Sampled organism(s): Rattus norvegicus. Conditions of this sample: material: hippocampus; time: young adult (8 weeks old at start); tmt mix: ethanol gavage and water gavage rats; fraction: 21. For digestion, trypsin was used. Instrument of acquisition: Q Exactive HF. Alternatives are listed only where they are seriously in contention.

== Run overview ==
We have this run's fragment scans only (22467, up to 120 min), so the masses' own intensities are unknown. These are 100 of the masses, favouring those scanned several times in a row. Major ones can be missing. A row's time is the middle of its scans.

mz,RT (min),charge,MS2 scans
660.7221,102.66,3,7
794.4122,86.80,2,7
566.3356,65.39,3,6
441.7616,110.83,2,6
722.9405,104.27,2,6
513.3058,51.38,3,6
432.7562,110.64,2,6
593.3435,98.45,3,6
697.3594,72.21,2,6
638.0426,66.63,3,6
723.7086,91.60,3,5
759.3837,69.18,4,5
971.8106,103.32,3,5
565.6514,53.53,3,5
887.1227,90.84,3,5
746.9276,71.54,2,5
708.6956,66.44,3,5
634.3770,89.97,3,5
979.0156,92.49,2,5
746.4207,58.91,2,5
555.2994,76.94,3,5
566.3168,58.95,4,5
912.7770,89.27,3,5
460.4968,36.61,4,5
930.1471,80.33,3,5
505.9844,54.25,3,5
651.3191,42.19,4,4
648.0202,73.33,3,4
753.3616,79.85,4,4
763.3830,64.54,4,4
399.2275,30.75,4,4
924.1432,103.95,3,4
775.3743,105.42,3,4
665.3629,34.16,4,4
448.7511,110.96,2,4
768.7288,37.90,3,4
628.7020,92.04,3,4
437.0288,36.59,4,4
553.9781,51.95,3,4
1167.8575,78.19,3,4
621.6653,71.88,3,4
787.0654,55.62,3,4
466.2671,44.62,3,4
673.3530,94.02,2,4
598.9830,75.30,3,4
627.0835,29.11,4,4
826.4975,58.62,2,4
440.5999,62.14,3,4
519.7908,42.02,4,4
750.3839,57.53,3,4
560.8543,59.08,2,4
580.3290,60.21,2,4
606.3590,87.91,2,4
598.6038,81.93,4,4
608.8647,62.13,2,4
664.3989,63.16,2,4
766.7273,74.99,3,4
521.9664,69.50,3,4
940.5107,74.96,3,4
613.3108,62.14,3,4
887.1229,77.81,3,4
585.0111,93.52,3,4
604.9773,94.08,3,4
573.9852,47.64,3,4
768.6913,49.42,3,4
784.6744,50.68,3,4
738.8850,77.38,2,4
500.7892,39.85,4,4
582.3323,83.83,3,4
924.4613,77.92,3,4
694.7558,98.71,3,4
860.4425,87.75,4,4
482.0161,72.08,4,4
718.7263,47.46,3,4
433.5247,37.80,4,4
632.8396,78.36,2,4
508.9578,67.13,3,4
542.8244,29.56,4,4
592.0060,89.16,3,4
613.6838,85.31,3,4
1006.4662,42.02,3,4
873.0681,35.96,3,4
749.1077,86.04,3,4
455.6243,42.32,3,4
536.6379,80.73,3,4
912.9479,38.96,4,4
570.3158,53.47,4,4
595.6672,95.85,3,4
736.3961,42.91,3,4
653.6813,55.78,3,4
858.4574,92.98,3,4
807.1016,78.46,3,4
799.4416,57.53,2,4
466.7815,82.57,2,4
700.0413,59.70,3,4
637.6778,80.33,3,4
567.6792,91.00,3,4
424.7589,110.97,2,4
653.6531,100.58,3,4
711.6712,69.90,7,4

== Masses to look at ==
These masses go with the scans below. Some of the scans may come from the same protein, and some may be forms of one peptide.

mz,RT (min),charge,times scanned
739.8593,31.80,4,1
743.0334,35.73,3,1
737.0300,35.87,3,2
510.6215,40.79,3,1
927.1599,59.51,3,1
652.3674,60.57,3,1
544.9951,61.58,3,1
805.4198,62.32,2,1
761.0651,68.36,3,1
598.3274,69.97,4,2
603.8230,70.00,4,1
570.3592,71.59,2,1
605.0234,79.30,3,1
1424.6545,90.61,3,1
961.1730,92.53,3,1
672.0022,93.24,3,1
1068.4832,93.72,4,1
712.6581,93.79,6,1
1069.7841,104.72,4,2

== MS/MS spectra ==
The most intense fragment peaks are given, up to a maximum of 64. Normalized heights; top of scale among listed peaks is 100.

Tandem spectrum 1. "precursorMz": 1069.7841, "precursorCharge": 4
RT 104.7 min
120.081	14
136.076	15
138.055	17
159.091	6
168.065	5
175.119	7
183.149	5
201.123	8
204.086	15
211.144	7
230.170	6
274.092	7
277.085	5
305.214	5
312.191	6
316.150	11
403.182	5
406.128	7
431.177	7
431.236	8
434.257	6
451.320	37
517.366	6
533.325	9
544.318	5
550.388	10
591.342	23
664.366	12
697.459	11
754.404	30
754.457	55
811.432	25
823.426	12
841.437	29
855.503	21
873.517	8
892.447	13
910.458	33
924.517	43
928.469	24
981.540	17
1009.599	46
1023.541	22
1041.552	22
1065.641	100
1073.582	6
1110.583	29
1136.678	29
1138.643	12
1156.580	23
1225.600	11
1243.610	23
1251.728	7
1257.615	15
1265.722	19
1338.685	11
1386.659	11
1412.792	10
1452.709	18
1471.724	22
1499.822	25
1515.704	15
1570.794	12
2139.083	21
Best match: (tmtpro)-GTQYSSLDSLDVLSLTDESDSC(cam)VSFEAPLTPLIQQR [very high]
From: Pleckstrin and Sec7 domain containing 2 (Psd2, A0ABK0L6K1)
What each peak is: 1065.641 y9; 754.457 y6; 910.458 b6-H2O; 754.404 b4; 1136.678 y10; 841.437 b5; 1499.822 y13; 928.469 b6; 591.342 b3; 1243.610 b9; 1156.580 b8; 1041.552 b7; 1471.724 b11; 1023.541 b7-H2O; 855.503 y7; 1265.722 y11; 136.076 immonium Y; 120.081 immonium F; 823.426 b5-H2O; 1570.794 b12; 1338.685 b10-H2O; 316.150 internal SLD; 1225.600 b9-H2O; 1412.792 y12; 533.325 y9^2; 201.123 internal SL; 431.236 y3; 431.177 internal DSLD; 211.144 internal PL; 175.119 y1; 312.191 internal PLT; 305.214 cleaved tag; 183.149 internal PL-CO; 544.318 y4; 403.182 internal SSLD

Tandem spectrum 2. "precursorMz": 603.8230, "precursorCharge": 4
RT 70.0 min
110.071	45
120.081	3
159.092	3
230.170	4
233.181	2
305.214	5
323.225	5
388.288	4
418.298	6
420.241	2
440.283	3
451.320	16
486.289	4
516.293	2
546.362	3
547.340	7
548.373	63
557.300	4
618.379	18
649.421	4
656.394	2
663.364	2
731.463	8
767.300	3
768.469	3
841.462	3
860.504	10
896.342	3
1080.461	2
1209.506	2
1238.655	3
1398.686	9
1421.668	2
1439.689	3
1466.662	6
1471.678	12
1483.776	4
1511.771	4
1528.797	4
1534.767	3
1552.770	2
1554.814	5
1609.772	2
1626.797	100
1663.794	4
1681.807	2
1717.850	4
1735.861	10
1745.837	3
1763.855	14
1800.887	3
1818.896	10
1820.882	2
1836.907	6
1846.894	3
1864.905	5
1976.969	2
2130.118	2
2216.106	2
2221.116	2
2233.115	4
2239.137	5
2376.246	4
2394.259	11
Best match: (tmtpro)-LEALELNEC(cam)IDHTPK(tmtpro) plus a sodium ion in place of a proton (+21.982 Da), site not determined [high]
From: Glutathione S-transferase omega-1 (Gsto1, Q9Z339)
What each peak is: 1626.797 b11; 548.373 y2; 110.071 immonium H; 618.379 b3; 451.320 y1; 1763.855 b12; 1735.861 a12; 860.504 b5; 1398.686 b9; 731.463 b4; 547.340 b2; 418.298 b1; 1836.907 a13; 305.214 cleaved tag; 1864.905 b13; 1483.776 a10; 649.421 y3; 1511.771 b10; 1663.794 y11-H2O; 1439.689 y9; 768.469 y4-H2O; 1745.837 b12-H2O; 1534.767 y10-H2O; 1846.894 b13-H2O; 1238.655 b8; 1609.772 b11-NH3; 1681.807 y11; 1552.770 y10; 1976.969 y14-H2O; 1421.668 y9-H2O

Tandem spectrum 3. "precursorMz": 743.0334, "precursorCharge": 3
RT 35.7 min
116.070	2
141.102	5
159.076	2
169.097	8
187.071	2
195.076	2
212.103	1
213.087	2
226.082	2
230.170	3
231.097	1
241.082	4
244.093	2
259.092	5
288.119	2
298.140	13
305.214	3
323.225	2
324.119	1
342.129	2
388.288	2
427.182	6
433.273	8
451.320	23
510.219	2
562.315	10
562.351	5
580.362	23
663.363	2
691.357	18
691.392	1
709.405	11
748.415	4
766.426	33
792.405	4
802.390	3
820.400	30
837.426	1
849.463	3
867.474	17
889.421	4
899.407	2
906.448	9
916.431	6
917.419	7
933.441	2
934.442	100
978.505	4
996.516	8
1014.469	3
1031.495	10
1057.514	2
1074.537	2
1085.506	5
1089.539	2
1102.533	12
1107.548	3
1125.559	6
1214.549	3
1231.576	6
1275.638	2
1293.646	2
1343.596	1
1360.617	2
Best match: (tmtpro)-QEEENPAEETGEEK(tmtpro) [very high]
From: Alpha-endosulfine (Ensa, P60841)
What each peak is: 934.442 b5; 766.426 y4; 820.400 b4; 580.362 y2; 451.320 y1; 691.357 b3; 867.474 y5; 298.140 internal PAE; 1102.533 b7; 709.405 y3; 1031.495 b6; 562.315 b2; 906.448 a5; 433.273 b1; 169.097 internal PA; 996.516 y6; 917.419 b5-NH3; 1125.559 y7; 1231.576 b8; 916.431 b5-H2O; 427.182 internal PAEE; 1085.506 b7-NH3; 259.092 internal EE; 562.351 y2-H2O; 141.102 internal PA-CO; 978.505 y6-H2O; 792.405 a4; 241.082 internal EE-H2O; 748.415 y4-H2O; 305.214 cleaved tag; 1107.548 y7-H2O; 1214.549 b8-NH3; 849.463 y5-H2O; 802.390 b4-H2O; 1014.469 b6-NH3; 159.076 internal TG; 187.071 internal GE; 244.093 internal EN; 1293.646 y9; 1360.617 b9; 288.119 internal ETG; 663.363 a3; 1275.638 y9-H2O; 1074.537 a7; 213.087 internal ET-H2O; 226.082 internal EN-H2O; 231.097 internal ET; 691.392 y3-H2O; 212.103 internal NP; 1343.596 b9-NH3

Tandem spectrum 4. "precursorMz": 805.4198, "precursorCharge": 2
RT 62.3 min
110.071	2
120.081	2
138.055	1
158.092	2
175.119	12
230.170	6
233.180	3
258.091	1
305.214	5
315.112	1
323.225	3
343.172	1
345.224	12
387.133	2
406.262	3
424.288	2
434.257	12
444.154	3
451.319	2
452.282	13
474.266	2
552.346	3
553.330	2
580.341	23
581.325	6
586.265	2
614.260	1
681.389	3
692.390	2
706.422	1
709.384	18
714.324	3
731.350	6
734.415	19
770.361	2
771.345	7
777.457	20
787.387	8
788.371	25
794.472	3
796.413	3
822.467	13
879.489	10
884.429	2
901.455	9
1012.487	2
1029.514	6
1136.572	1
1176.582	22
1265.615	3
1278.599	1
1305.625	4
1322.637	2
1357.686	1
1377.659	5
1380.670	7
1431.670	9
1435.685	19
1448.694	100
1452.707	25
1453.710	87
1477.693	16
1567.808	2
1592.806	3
Best match: (tmtpro)-EFQIGPC(cam)EGIR [very high]
From: Glutamine synthetase (Glul, P09606)
What each peak is: 788.371 y7; 1176.582 y10; 709.384 b3; 822.467 b4; 175.119 y1; 345.224 y3; 434.257 b1; 879.489 b5; 901.455 y8; 771.345 y7-NH3; 1029.514 y9; 581.325 b2; 731.350 y6; 305.214 cleaved tag; 444.154 internal GPC(cam)E; 406.262 a1; 681.389 a3; 794.472 a4; 714.324 y6-NH3; 796.413 precursor-H2O^2; 1265.615 b8; 158.092 y1-NH3; 1322.637 b9; 120.081 immonium F; 1012.487 y9-NH3; 474.266 y4; 884.429 y8-NH3; 553.330 a2; 770.361 y7-H2O; 387.133 internal PC(cam)E; 1136.572 b7; 315.112 internal GPC(cam)

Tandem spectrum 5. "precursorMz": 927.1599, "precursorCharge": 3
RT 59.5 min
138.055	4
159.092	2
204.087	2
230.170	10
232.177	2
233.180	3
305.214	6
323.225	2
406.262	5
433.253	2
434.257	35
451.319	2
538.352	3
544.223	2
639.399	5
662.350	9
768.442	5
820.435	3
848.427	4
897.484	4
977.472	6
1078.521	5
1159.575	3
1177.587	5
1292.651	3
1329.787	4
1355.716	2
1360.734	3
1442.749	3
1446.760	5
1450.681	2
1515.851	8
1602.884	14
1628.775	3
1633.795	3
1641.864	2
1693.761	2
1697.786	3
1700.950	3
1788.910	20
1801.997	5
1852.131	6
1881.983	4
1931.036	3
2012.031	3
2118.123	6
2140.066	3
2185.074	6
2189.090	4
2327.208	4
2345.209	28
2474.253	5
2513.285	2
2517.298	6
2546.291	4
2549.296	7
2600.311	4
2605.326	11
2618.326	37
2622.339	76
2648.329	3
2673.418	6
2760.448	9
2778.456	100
Best match: (tmtpro)-EPMWETVSGEK(tmtpro)EETK(tmtpro)S [very high]
From: Small ribosomal subunit protein uS10m (rCG_43664, A6JIK8)
What each peak is: 434.257 b1; 1602.884 y9; 662.350 b3; 1515.851 y8; 977.472 b5; 305.214 cleaved tag; 2118.123 y13; 1078.521 b6; 768.442 y4; 639.399 y3; 1177.587 b7; 406.262 a1; 897.484 y5; 848.427 b4; 1329.787 y6; 538.352 y2; 1159.575 b7-H2O; 2012.031 b12; 820.435 a4; 159.092 immonium W; 544.223 internal PMWE; 1450.681 b10

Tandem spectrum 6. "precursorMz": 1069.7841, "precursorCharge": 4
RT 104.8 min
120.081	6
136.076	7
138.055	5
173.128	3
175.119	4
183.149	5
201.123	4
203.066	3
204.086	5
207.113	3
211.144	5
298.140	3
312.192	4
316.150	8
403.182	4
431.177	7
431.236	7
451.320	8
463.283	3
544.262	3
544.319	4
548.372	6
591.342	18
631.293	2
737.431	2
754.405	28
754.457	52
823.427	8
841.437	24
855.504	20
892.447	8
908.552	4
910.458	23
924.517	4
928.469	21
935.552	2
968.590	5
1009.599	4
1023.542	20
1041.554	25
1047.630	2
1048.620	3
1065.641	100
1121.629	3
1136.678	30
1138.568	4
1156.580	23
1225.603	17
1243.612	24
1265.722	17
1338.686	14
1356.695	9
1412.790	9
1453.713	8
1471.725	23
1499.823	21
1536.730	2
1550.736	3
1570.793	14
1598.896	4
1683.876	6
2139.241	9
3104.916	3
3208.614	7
The same precursor as scan 1 and at about the same time. The peaks in common include that scan's y4, y6, y7, y9, y10, y11, y12 and y13.
Best match: (tmtpro)-GTQYSSLDSLDVLSLTDESDSC(cam)VSFEAPLTPLIQQR [very high]
From: Pleckstrin and Sec7 domain containing 2 (Psd2, A0ABK0L6K1)
What each peak is: 1065.641 y9; 754.457 y6; 1136.678 y10; 754.405 b4; 1041.554 b7; 1243.612 b9; 841.437 b5; 910.458 b6-H2O; 1471.725 b11; 1156.580 b8; 1499.823 y13; 928.469 b6; 1023.542 b7-H2O; 855.504 y7; 591.342 b3; 1225.603 b9-H2O; 1265.722 y11; 1570.793 b12; 1338.686 b10-H2O; 1356.695 b10; 1412.790 y12; 1453.713 b11-H2O; 316.150 internal SLD; 823.427 b5-H2O; 136.076 immonium Y; 431.236 y3; 431.177 internal DSLD; 120.081 immonium F; 1683.876 b13; 968.590 y8; 211.144 internal PL; 183.149 internal PL-CO; 312.192 internal PLT; 1598.896 y14; 201.123 internal SL; 544.319 y4; 403.182 internal SSLD; 1138.568 b8-H2O; 175.119 y1; 298.140 internal EAP; 1048.620 y9-NH3; 203.066 internal DS; 463.283 b2; 173.128 internal SL-CO; 737.431 y6-NH3; 1047.630 y9-H2O

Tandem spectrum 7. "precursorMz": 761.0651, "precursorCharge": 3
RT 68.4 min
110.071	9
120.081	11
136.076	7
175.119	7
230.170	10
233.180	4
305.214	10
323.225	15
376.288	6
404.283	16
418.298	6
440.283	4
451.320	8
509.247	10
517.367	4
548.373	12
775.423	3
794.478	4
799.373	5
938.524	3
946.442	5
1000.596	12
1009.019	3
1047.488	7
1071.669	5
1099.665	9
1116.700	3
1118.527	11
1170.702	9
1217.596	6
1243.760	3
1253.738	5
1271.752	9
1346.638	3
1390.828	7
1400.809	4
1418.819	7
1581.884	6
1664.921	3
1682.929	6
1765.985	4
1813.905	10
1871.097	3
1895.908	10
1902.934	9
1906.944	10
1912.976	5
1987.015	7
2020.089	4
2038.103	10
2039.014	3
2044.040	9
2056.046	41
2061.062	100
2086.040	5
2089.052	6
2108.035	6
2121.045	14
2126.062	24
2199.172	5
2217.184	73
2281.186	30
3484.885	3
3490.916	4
Best match: unknown

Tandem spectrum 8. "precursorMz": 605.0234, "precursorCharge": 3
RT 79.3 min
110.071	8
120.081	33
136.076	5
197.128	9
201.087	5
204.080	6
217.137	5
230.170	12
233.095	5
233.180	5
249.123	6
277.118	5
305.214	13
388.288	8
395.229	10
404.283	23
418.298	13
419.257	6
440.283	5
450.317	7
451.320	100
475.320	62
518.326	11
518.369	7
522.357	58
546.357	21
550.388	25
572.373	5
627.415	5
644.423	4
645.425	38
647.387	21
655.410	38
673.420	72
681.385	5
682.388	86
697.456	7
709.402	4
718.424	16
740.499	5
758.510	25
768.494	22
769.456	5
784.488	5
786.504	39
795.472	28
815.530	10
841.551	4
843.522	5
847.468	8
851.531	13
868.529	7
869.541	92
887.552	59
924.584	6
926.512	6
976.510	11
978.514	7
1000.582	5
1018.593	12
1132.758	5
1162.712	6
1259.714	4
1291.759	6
Best match: (tmtpro)-VAPTLTMLC(cam)AK(tmtpro) [very high]
From: Leucine-rich repeat and fibronectin type III domain-containing protein 1 (Lrfn1, P0C7J6)
What each peak is: 451.320 y1; 869.541 b6-H2O; 682.388 y3; 673.420 b4; 475.320 b2; 887.552 b6; 522.357 y2; 786.504 b5; 645.425 a4; 655.410 b4-H2O; 795.472 y4; 758.510 a5; 404.283 b1; 768.494 b5-H2O; 305.214 cleaved tag; 1018.593 b7; 926.512 y5; 1000.582 b7-H2O; 233.095 internal TM; 572.373 b3

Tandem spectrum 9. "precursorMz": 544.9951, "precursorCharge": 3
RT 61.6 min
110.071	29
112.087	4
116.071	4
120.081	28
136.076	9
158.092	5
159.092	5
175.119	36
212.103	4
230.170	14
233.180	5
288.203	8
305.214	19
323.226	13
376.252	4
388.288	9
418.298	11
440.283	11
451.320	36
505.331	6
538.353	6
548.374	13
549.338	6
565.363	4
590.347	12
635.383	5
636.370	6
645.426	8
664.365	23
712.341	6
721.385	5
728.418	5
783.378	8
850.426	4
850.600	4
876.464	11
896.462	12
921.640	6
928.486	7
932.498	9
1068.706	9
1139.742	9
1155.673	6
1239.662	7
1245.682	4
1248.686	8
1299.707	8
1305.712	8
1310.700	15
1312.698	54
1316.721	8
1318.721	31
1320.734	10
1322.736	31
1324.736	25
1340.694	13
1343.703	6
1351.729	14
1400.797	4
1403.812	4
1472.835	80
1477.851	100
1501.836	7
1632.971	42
Best match: (tmtpro)-K(tmtpro)LAFAFGDR [high]
From: Dystroglycan 1 (Dag1, F1M8K0)
What each peak is: 1632.971 precursor; 175.119 y1; 120.081 immonium F; 305.214 cleaved tag; 896.462 y8; 1139.742 b5; 1068.706 b4; 783.378 y7; 712.341 y6; 921.640 b3; 158.092 y1-NH3; 850.600 b2; 112.087 immonium R-NH3

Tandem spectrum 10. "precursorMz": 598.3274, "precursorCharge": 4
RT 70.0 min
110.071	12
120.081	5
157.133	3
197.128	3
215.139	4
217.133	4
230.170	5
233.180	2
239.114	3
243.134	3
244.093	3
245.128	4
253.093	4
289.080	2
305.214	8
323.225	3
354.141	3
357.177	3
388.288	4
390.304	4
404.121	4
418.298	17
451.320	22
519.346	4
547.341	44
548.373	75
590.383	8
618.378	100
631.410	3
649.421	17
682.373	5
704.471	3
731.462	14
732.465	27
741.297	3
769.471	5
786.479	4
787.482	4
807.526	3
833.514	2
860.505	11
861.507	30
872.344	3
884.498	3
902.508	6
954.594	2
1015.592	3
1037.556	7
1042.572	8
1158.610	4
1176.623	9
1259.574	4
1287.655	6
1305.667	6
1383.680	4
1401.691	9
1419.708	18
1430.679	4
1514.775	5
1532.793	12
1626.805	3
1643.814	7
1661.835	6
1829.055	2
Compared with scan 2, the neutral mass is about 21.98 Da lighter. The peaks in common include that scan's b1, b2, b3, b4, b5, y1, y2 and y3.
Best match: (tmtpro)-LEALELNEC(cam)IDHTPK(tmtpro) [very high]
From: Glutathione S-transferase omega-1 (Gsto1, Q9Z339)
What each peak is: 618.378 b3; 548.373 y2; 547.341 b2; 451.320 y1; 649.421 y3; 418.298 b1; 731.462 b4; 110.071 immonium H; 860.505 b5; 305.214 cleaved tag; 590.383 a3; 253.093 internal DH; 215.139 internal LE-CO; 390.304 a1; 786.479 y4; 519.346 a2; 404.121 internal NEC(cam); 244.093 internal NE; 357.177 internal ELN; 243.134 internal LE; 354.141 internal DHT; 239.114 internal HT; 631.410 y3-H2O

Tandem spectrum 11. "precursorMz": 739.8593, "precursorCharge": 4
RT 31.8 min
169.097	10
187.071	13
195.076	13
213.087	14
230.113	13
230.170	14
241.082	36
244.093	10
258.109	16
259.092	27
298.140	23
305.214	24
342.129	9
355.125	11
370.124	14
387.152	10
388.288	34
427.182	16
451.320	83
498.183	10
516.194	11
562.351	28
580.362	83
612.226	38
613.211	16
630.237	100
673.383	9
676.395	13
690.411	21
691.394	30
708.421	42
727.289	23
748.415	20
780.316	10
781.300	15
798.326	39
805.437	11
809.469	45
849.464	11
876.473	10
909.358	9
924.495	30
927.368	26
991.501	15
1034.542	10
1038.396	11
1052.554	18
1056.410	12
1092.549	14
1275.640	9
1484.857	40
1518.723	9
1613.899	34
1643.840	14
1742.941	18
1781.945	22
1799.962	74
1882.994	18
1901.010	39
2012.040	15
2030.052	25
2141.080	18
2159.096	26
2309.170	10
Best match: QEEENPAEETGEEK(tmtpro)QDTQEK(tmtpro) [very high]
From: Alpha-endosulfine (Ensa, P60841)
What each peak is: 630.237 b5; 451.320 y1; 580.362 y2; 1799.962 y10; 809.469 y4; 708.421 y3; 1484.857 y7; 798.326 b7; 1901.010 y11; 612.226 b5-H2O; 241.082 b2-NH3; 1613.899 y8; 924.495 y5; 691.394 y3-NH3; 562.351 y2-H2O; 259.092 internal EE; 927.368 b8; 2159.096 y13; 2030.052 y12; 305.214 cleaved tag; 727.289 b6; 298.140 internal PAE; 1781.945 y10-H2O; 690.411 y3-H2O; 748.415 internal GEEK(tmtpro); 1742.941 y9; 1882.994 y11-H2O; 1052.554 y6; 2141.080 y13-H2O; 613.211 b5-NH3; 427.182 internal PAEE; 258.109 b2; 781.300 b7-NH3; 2012.040 y12-H2O; 370.124 b3-NH3; 230.113 a2; 676.395 internal K(tmtpro)QD; 187.071 internal GE; 1056.410 b9; 805.437 internal EK(tmtpro)QD; 1038.396 b9-H2O; 516.194 b4; 2309.170 y15-H2O; 244.093 internal EN; 169.097 internal PA; 780.316 b7-H2O; 387.152 b3; 498.183 b4-H2O; 1034.542 y6-H2O; 909.358 b8-H2O

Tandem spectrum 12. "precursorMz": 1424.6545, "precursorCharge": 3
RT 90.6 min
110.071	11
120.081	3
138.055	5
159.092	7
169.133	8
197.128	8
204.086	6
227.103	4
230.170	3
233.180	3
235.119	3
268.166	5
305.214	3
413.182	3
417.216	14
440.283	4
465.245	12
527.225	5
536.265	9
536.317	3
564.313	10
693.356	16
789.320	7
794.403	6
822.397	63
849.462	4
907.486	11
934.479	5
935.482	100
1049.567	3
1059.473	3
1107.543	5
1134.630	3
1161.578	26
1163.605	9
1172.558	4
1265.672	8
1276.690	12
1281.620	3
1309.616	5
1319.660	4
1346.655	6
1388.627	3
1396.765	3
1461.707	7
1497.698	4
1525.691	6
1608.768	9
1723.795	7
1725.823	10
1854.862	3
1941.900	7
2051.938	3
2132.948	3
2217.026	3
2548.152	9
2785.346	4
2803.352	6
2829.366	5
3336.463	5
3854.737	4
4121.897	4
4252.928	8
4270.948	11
Best match: (tmtpro)-C(cam)VEELPEWNFDGSSTFQSEGSNSDMYLHPVAMFR isolated at M+1 [high]
From: Glutamine synthetase (Glul, P09606)
What each peak is: 935.482 b5; 822.397 b4; 1161.578 b7; 693.356 b3; 465.245 b1; 110.071 immonium H; 907.486 a5; 564.313 b2; 1608.768 b10; 169.133 internal PV-CO; 197.128 internal PV; 1723.795 b11; 789.320 internal PEWNFD; 159.092 immonium W; 1461.707 b9; 794.403 a4; 527.225 internal PEWN; 268.166 internal PVA; 227.103 internal PE; 536.317 a2; 235.119 internal HP; 305.214 cleaved tag; 120.081 immonium F; 413.182 internal PEW

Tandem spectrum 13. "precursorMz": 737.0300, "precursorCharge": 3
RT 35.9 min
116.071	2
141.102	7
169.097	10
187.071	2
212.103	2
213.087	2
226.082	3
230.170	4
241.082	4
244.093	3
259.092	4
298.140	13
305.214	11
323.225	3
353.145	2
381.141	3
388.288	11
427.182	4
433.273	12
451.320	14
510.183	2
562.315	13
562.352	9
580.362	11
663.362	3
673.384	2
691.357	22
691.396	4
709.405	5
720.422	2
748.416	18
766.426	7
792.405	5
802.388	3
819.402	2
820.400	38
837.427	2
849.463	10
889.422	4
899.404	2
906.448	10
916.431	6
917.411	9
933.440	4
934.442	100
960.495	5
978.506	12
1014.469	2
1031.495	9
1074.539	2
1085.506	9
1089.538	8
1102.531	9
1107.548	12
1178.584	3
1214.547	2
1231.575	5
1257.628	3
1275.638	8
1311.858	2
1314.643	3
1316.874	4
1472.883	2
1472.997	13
Best match: unassigned

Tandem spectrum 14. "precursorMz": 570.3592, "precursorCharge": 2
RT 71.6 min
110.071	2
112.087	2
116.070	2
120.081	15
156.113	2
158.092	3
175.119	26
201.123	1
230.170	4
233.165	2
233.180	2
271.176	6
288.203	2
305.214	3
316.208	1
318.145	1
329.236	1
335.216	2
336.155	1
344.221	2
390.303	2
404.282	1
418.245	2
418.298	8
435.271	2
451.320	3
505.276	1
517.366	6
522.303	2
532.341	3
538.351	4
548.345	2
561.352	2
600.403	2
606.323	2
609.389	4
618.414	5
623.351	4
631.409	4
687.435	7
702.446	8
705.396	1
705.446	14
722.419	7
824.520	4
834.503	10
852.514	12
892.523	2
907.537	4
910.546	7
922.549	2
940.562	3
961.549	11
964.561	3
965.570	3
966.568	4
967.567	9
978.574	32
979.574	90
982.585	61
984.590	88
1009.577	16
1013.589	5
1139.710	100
Best match: (tmtpro)-LVTSFIR [very high]
From: Glutathione S-transferase omega-1 (Gsto1, Q9Z339)
What each peak is: 1139.710 precursor; 175.119 y1; 120.081 immonium F; 705.446 b4; 852.514 b5; 834.503 b5-H2O; 418.298 b1; 722.419 y6; 687.435 b4-H2O; 517.366 b2; 271.176 y2-NH3; 618.414 b3; 824.520 a5; 623.351 y5; 158.092 y1-NH3; 305.214 cleaved tag; 522.303 y4; 390.303 a1; 561.352 precursor-H2O^2; 288.203 y2; 600.403 b3-H2O; 418.245 y3-NH3; 606.323 y5-NH3; 435.271 y3; 112.087 immonium R-NH3; 505.276 y4-NH3; 336.155 internal TSF; 318.145 internal TSF-H2O; 705.396 y6-NH3

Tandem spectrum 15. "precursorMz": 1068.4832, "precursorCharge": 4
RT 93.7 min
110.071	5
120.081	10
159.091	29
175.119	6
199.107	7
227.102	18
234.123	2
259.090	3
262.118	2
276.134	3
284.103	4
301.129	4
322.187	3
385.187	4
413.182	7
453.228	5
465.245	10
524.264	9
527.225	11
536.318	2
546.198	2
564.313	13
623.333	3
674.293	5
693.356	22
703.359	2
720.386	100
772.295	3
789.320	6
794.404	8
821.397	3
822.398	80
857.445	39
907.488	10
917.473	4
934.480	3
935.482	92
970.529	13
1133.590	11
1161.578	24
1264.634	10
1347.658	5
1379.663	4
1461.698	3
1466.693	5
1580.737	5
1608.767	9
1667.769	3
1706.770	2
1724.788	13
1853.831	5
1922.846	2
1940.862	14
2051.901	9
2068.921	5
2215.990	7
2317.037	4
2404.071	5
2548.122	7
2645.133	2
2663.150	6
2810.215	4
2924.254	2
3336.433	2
Best match: (tmtpro)-C(cam)VEELPEWNFDGSSTFQSEGSNSDMYLHPVAMFR [very high]
From: Glutamine synthetase (Glul, P09606)
What each peak is: 720.386 y6; 935.482 b5; 822.398 b4; 857.445 y7; 159.091 immonium W; 1161.578 b7; 693.356 b3; 227.102 internal PE; 1940.862 y17; 970.529 y8; 564.313 b2; 1724.788 y15; 527.225 internal PEWN; 1133.590 y9; 465.245 b1; 907.488 a5; 1264.634 y10; 120.081 immonium F; 524.264 y4; 1608.767 b10; 2051.901 y18-NH3; 794.404 a4; 2548.122 y23; 199.107 internal PE-CO; 2215.990 y19; 413.182 internal PEW; 789.320 internal PEWNFD; 2663.150 y24; 175.119 y1; 1347.658 b8; 1853.831 y16; 110.071 immonium H; 1466.693 y12; 453.228 y3; 2068.921 y18; 2404.071 y21; 674.293 internal PEWNF; 1580.737 y13; 1379.663 y11; 301.129 internal WN; 917.473 b5-H2O; 2810.215 y25; 2317.037 y20; 623.333 y5; 322.187 y2; 1461.698 b9; 1667.769 y14; 276.134 internal FQ; 703.359 y6-NH3; 234.123 internal NF-CO; 1922.846 y17-H2O; 262.118 internal NF; 1706.770 b11-NH3; 2924.254 y26; 3336.433 y29; 536.318 a2; 2645.133 y24-H2O

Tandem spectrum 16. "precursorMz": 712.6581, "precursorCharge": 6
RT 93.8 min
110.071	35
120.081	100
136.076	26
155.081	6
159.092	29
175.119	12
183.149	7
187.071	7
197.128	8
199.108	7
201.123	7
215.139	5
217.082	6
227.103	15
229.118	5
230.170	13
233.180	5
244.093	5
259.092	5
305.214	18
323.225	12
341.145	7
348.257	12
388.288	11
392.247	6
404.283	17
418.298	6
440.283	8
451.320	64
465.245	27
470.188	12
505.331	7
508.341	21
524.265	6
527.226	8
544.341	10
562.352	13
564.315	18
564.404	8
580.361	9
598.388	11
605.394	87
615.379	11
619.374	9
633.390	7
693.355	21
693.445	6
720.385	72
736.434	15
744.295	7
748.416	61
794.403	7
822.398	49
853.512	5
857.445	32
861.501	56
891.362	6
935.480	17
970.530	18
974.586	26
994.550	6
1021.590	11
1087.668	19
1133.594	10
Same neutral mass as scan 15, at another charge and at about the same time. The peaks in common include that scan's b4, b5, y1, y4, y6, y7, y8 and y9.
Best match: (tmtpro)-C(cam)VEELPEWNFDGSSTFQSEGSNSDMYLHPVAMFR [high]
From: Glutamine synthetase (Glul, P09606)
What each peak is: 120.081 immonium F; 720.385 y6; 822.398 b4; 110.071 immonium H; 857.445 y7; 159.092 immonium W; 465.245 b1; 136.076 immonium Y; 693.355 b3; 970.530 y8; 305.214 cleaved tag; 564.315 b2; 935.480 b5; 227.103 internal PE; 175.119 y1; 1133.594 y9; 197.128 internal PV; 527.226 internal PEWN; 199.108 internal PE-CO; 187.071 internal EG; 201.123 internal VE-CO; 794.403 a4; 524.265 y4; 217.082 internal SE; 259.092 internal EE; 229.118 internal VE

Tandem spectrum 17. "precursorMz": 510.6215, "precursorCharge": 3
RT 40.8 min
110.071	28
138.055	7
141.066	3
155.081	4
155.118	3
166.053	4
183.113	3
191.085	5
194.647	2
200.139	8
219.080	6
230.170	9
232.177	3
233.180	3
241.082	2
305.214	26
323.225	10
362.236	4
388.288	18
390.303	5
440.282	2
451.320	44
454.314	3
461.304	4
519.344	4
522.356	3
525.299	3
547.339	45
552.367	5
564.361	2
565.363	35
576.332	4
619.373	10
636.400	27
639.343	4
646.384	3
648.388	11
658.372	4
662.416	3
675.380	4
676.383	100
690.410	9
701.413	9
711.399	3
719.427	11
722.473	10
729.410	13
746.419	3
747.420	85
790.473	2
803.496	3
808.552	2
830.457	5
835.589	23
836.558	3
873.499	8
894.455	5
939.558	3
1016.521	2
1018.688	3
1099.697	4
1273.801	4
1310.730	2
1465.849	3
Best match: (tmtpro)-LEEAM(ox)ANK(tmtpro) [very high]
From: Glutathione S-transferase omega-1 (Gsto1, Q9Z339)
What each peak is: 676.383 b3; 747.420 b4; 547.339 b2; 451.320 y1; 565.363 y2; 636.400 y3; 305.214 cleaved tag; 729.410 b4-H2O; 719.427 a4; 648.388 a3; 619.373 y3-NH3; 219.080 internal AM(ox); 191.085 internal AM(ox)-CO; 830.457 b5-CH4SO; 390.303 a1; 894.455 b5; 658.372 b3-H2O; 519.344 a2; 790.473 y5-CH4SO

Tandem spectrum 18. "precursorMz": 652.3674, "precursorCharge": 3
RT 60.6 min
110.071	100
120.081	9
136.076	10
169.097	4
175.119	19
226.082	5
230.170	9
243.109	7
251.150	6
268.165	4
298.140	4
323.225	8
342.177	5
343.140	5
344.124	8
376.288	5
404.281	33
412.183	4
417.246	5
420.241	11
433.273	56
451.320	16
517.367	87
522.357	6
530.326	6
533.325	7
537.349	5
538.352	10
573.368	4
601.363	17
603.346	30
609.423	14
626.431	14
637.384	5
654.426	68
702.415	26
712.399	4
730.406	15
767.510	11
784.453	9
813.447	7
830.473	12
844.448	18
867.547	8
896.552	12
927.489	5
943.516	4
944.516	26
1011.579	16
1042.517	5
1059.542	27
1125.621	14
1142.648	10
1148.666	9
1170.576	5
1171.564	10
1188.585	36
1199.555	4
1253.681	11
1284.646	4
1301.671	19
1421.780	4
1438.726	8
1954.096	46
Best match: (tmtpro)-VLHLEDNQVSVIER [very high]
From: Slit homolog 3 protein (Slit3, O88280)
What each peak is: 110.071 immonium H; 517.367 b2; 654.426 b3; 1188.585 y10; 404.281 b1; 603.346 y5; 1059.542 y9; 944.516 y8; 702.415 y6; 1301.671 y11; 175.119 y1; 1011.579 b6; 1125.621 b7; 626.431 a3; 830.473 y7; 896.552 b5; 1253.681 b8; 767.510 b4; 1171.564 y10-NH3; 1438.726 y12; 243.109 internal NQ; 813.447 y7-NH3; 251.150 internal LH; 376.288 a1; 417.246 y3; 927.489 y8-NH3; 1042.517 y9-NH3; 342.177 internal NQV; 1170.576 y10-H2O; 1284.646 y11-NH3; 1421.780 b10-H2O

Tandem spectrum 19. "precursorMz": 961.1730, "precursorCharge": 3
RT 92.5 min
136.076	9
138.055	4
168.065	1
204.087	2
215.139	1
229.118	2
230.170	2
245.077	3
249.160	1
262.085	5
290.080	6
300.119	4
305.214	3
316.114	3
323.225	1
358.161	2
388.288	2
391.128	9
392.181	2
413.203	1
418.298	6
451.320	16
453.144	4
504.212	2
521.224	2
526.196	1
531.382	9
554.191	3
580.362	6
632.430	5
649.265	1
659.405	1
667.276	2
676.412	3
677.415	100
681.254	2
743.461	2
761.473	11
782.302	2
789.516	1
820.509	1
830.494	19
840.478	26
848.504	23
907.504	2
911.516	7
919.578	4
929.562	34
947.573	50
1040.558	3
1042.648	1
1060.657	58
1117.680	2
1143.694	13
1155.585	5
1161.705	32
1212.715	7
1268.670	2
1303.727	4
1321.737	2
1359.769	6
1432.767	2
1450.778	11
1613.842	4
Best match: (tmtpro)-LITESVITC(cam)EYLDEAYPEK(tmtpro) [very high]
From: Glutathione S-transferase omega-1 (Gsto1, Q9Z339)
What each peak is: 677.415 y3; 1060.657 b7; 947.573 b6; 929.562 b6-H2O; 1161.705 b8; 840.478 y4; 848.504 b5; 830.494 b5-H2O; 451.320 y1; 1143.694 b8-H2O; 761.473 b4; 1450.778 b10; 391.128 internal TC(cam)E; 136.076 immonium Y; 531.382 b2; 911.516 y5; 290.080 internal C(cam)E; 580.362 y2; 418.298 b1; 1155.585 y7; 262.085 internal TC(cam); 632.430 b3; 919.578 a6; 453.144 internal C(cam)EY; 1303.727 b9-H2O; 1613.842 b11; 1040.558 y6; 316.114 internal DEA; 554.191 internal TC(cam)EY; 245.077 internal DE; 305.214 cleaved tag; 1321.737 b9; 743.461 b4-H2O; 392.181 internal YLD; 1432.767 b10-H2O; 504.212 internal ITC(cam)E; 1268.670 y8; 229.118 internal LD; 521.224 internal EYLD; 358.161 internal LDE; 659.405 y3-H2O; 1042.648 b7-H2O; 820.509 a5; 215.139 internal IT

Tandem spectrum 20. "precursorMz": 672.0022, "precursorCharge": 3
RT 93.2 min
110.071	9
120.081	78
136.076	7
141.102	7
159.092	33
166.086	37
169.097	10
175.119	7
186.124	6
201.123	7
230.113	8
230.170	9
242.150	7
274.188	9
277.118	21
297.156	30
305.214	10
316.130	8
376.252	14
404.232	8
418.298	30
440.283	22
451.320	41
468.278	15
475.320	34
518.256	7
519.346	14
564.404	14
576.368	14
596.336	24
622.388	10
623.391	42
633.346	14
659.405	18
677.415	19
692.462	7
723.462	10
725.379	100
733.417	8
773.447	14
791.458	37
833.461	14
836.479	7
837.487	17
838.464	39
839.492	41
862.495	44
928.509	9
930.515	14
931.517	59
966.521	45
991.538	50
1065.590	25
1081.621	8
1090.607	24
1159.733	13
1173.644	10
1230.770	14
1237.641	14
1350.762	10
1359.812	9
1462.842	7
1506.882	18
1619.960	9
Best match: (tmtpro)-ITGTNAEVM(ox)PAQWEF [high]
From: Glutamine synthetase (Glul, P09606)
What each peak is: 120.081 immonium F; 991.538 b7; 862.495 b6; 791.458 b5; 166.086 y1; 159.092 immonium W; 297.156 internal PAQ; 418.298 b1; 1090.607 b8; 277.118 y2-H2O; 677.415 b4; 659.405 b4-H2O; 576.368 b3; 773.447 b5-H2O; 519.346 b2; 1237.641 b9; 305.214 cleaved tag; 1173.644 b9-CH4SO; 316.130 internal M(ox)PA

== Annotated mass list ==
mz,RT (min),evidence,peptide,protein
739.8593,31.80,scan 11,QEEENPAEETGEEK(tmtpro)QDTQEK(tmtpro),Ensa
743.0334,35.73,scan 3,(tmtpro)-QEEENPAEETGEEK(tmtpro),Ensa
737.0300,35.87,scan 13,no label,-
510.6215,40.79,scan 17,(tmtpro)-LEEAM(ox)ANK(tmtpro),Gsto1
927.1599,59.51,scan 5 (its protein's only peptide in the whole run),(tmtpro)-EPMWETVSGEK(tmtpro)EETK(tmtpro)S,Small ribosomal subunit protein uS10m (A6JIK8) (rests on one peptide)
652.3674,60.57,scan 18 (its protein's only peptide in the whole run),(tmtpro)-VLHLEDNQVSVIER,Slit3 (rests on one peptide)
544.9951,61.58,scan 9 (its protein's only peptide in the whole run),(tmtpro)-K(tmtpro)LAFAFGDR,Dag1 (rests on one peptide)
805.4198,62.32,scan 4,(tmtpro)-EFQIGPC(cam)EGIR,Glul
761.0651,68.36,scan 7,no label,-
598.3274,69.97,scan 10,(tmtpro)-LEALELNEC(cam)IDHTPK(tmtpro),Gsto1
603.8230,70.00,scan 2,(tmtpro)-LEALELNEC(cam)IDHTPK(tmtpro) with a sodium ion in place of a proton (+21.982 Da); the site is not settled,Gsto1
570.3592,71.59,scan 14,(tmtpro)-LVTSFIR,Gsto1
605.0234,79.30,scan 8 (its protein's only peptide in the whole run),(tmtpro)-VAPTLTMLC(cam)AK(tmtpro),Lrfn1 (rests on one peptide)
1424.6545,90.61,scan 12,(tmtpro)-C(cam)VEELPEWNFDGSSTFQSEGSNSDMYLHPVAMFR isolated at M+1,Glul
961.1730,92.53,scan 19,(tmtpro)-LITESVITC(cam)EYLDEAYPEK(tmtpro),Gsto1
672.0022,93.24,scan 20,(tmtpro)-ITGTNAEVM(ox)PAQWEF,Glul
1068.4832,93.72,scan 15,(tmtpro)-C(cam)VEELPEWNFDGSSTFQSEGSNSDMYLHPVAMFR,Glul
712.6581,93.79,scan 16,(tmtpro)-C(cam)VEELPEWNFDGSSTFQSEGSNSDMYLHPVAMFR,Glul
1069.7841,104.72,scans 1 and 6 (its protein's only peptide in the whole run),(tmtpro)-GTQYSSLDSLDVLSLTDESDSC(cam)VSFEAPLTPLIQQR,Psd2 (rests on one peptide)

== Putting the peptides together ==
- Scans 2, 10, 14, 17 and 19: 4 peptides of Glutathione S-transferase omega-1 (Gsto1, Q9Z339). These scans cover residues 82-100, 126-132, 153-160 and 184-198 of its 241 residues.
- Scans 3 and 11: 2 peptides of Alpha-endosulfine (Ensa, P60841). These scans cover residues 5-24 of its 121 residues.
- Scans 4, 12, 15, 16 and 20: 3 peptides of Glutamine synthetase (Glul, P09606). These scans cover residues 53-86 and 190-213 of its 373 residues.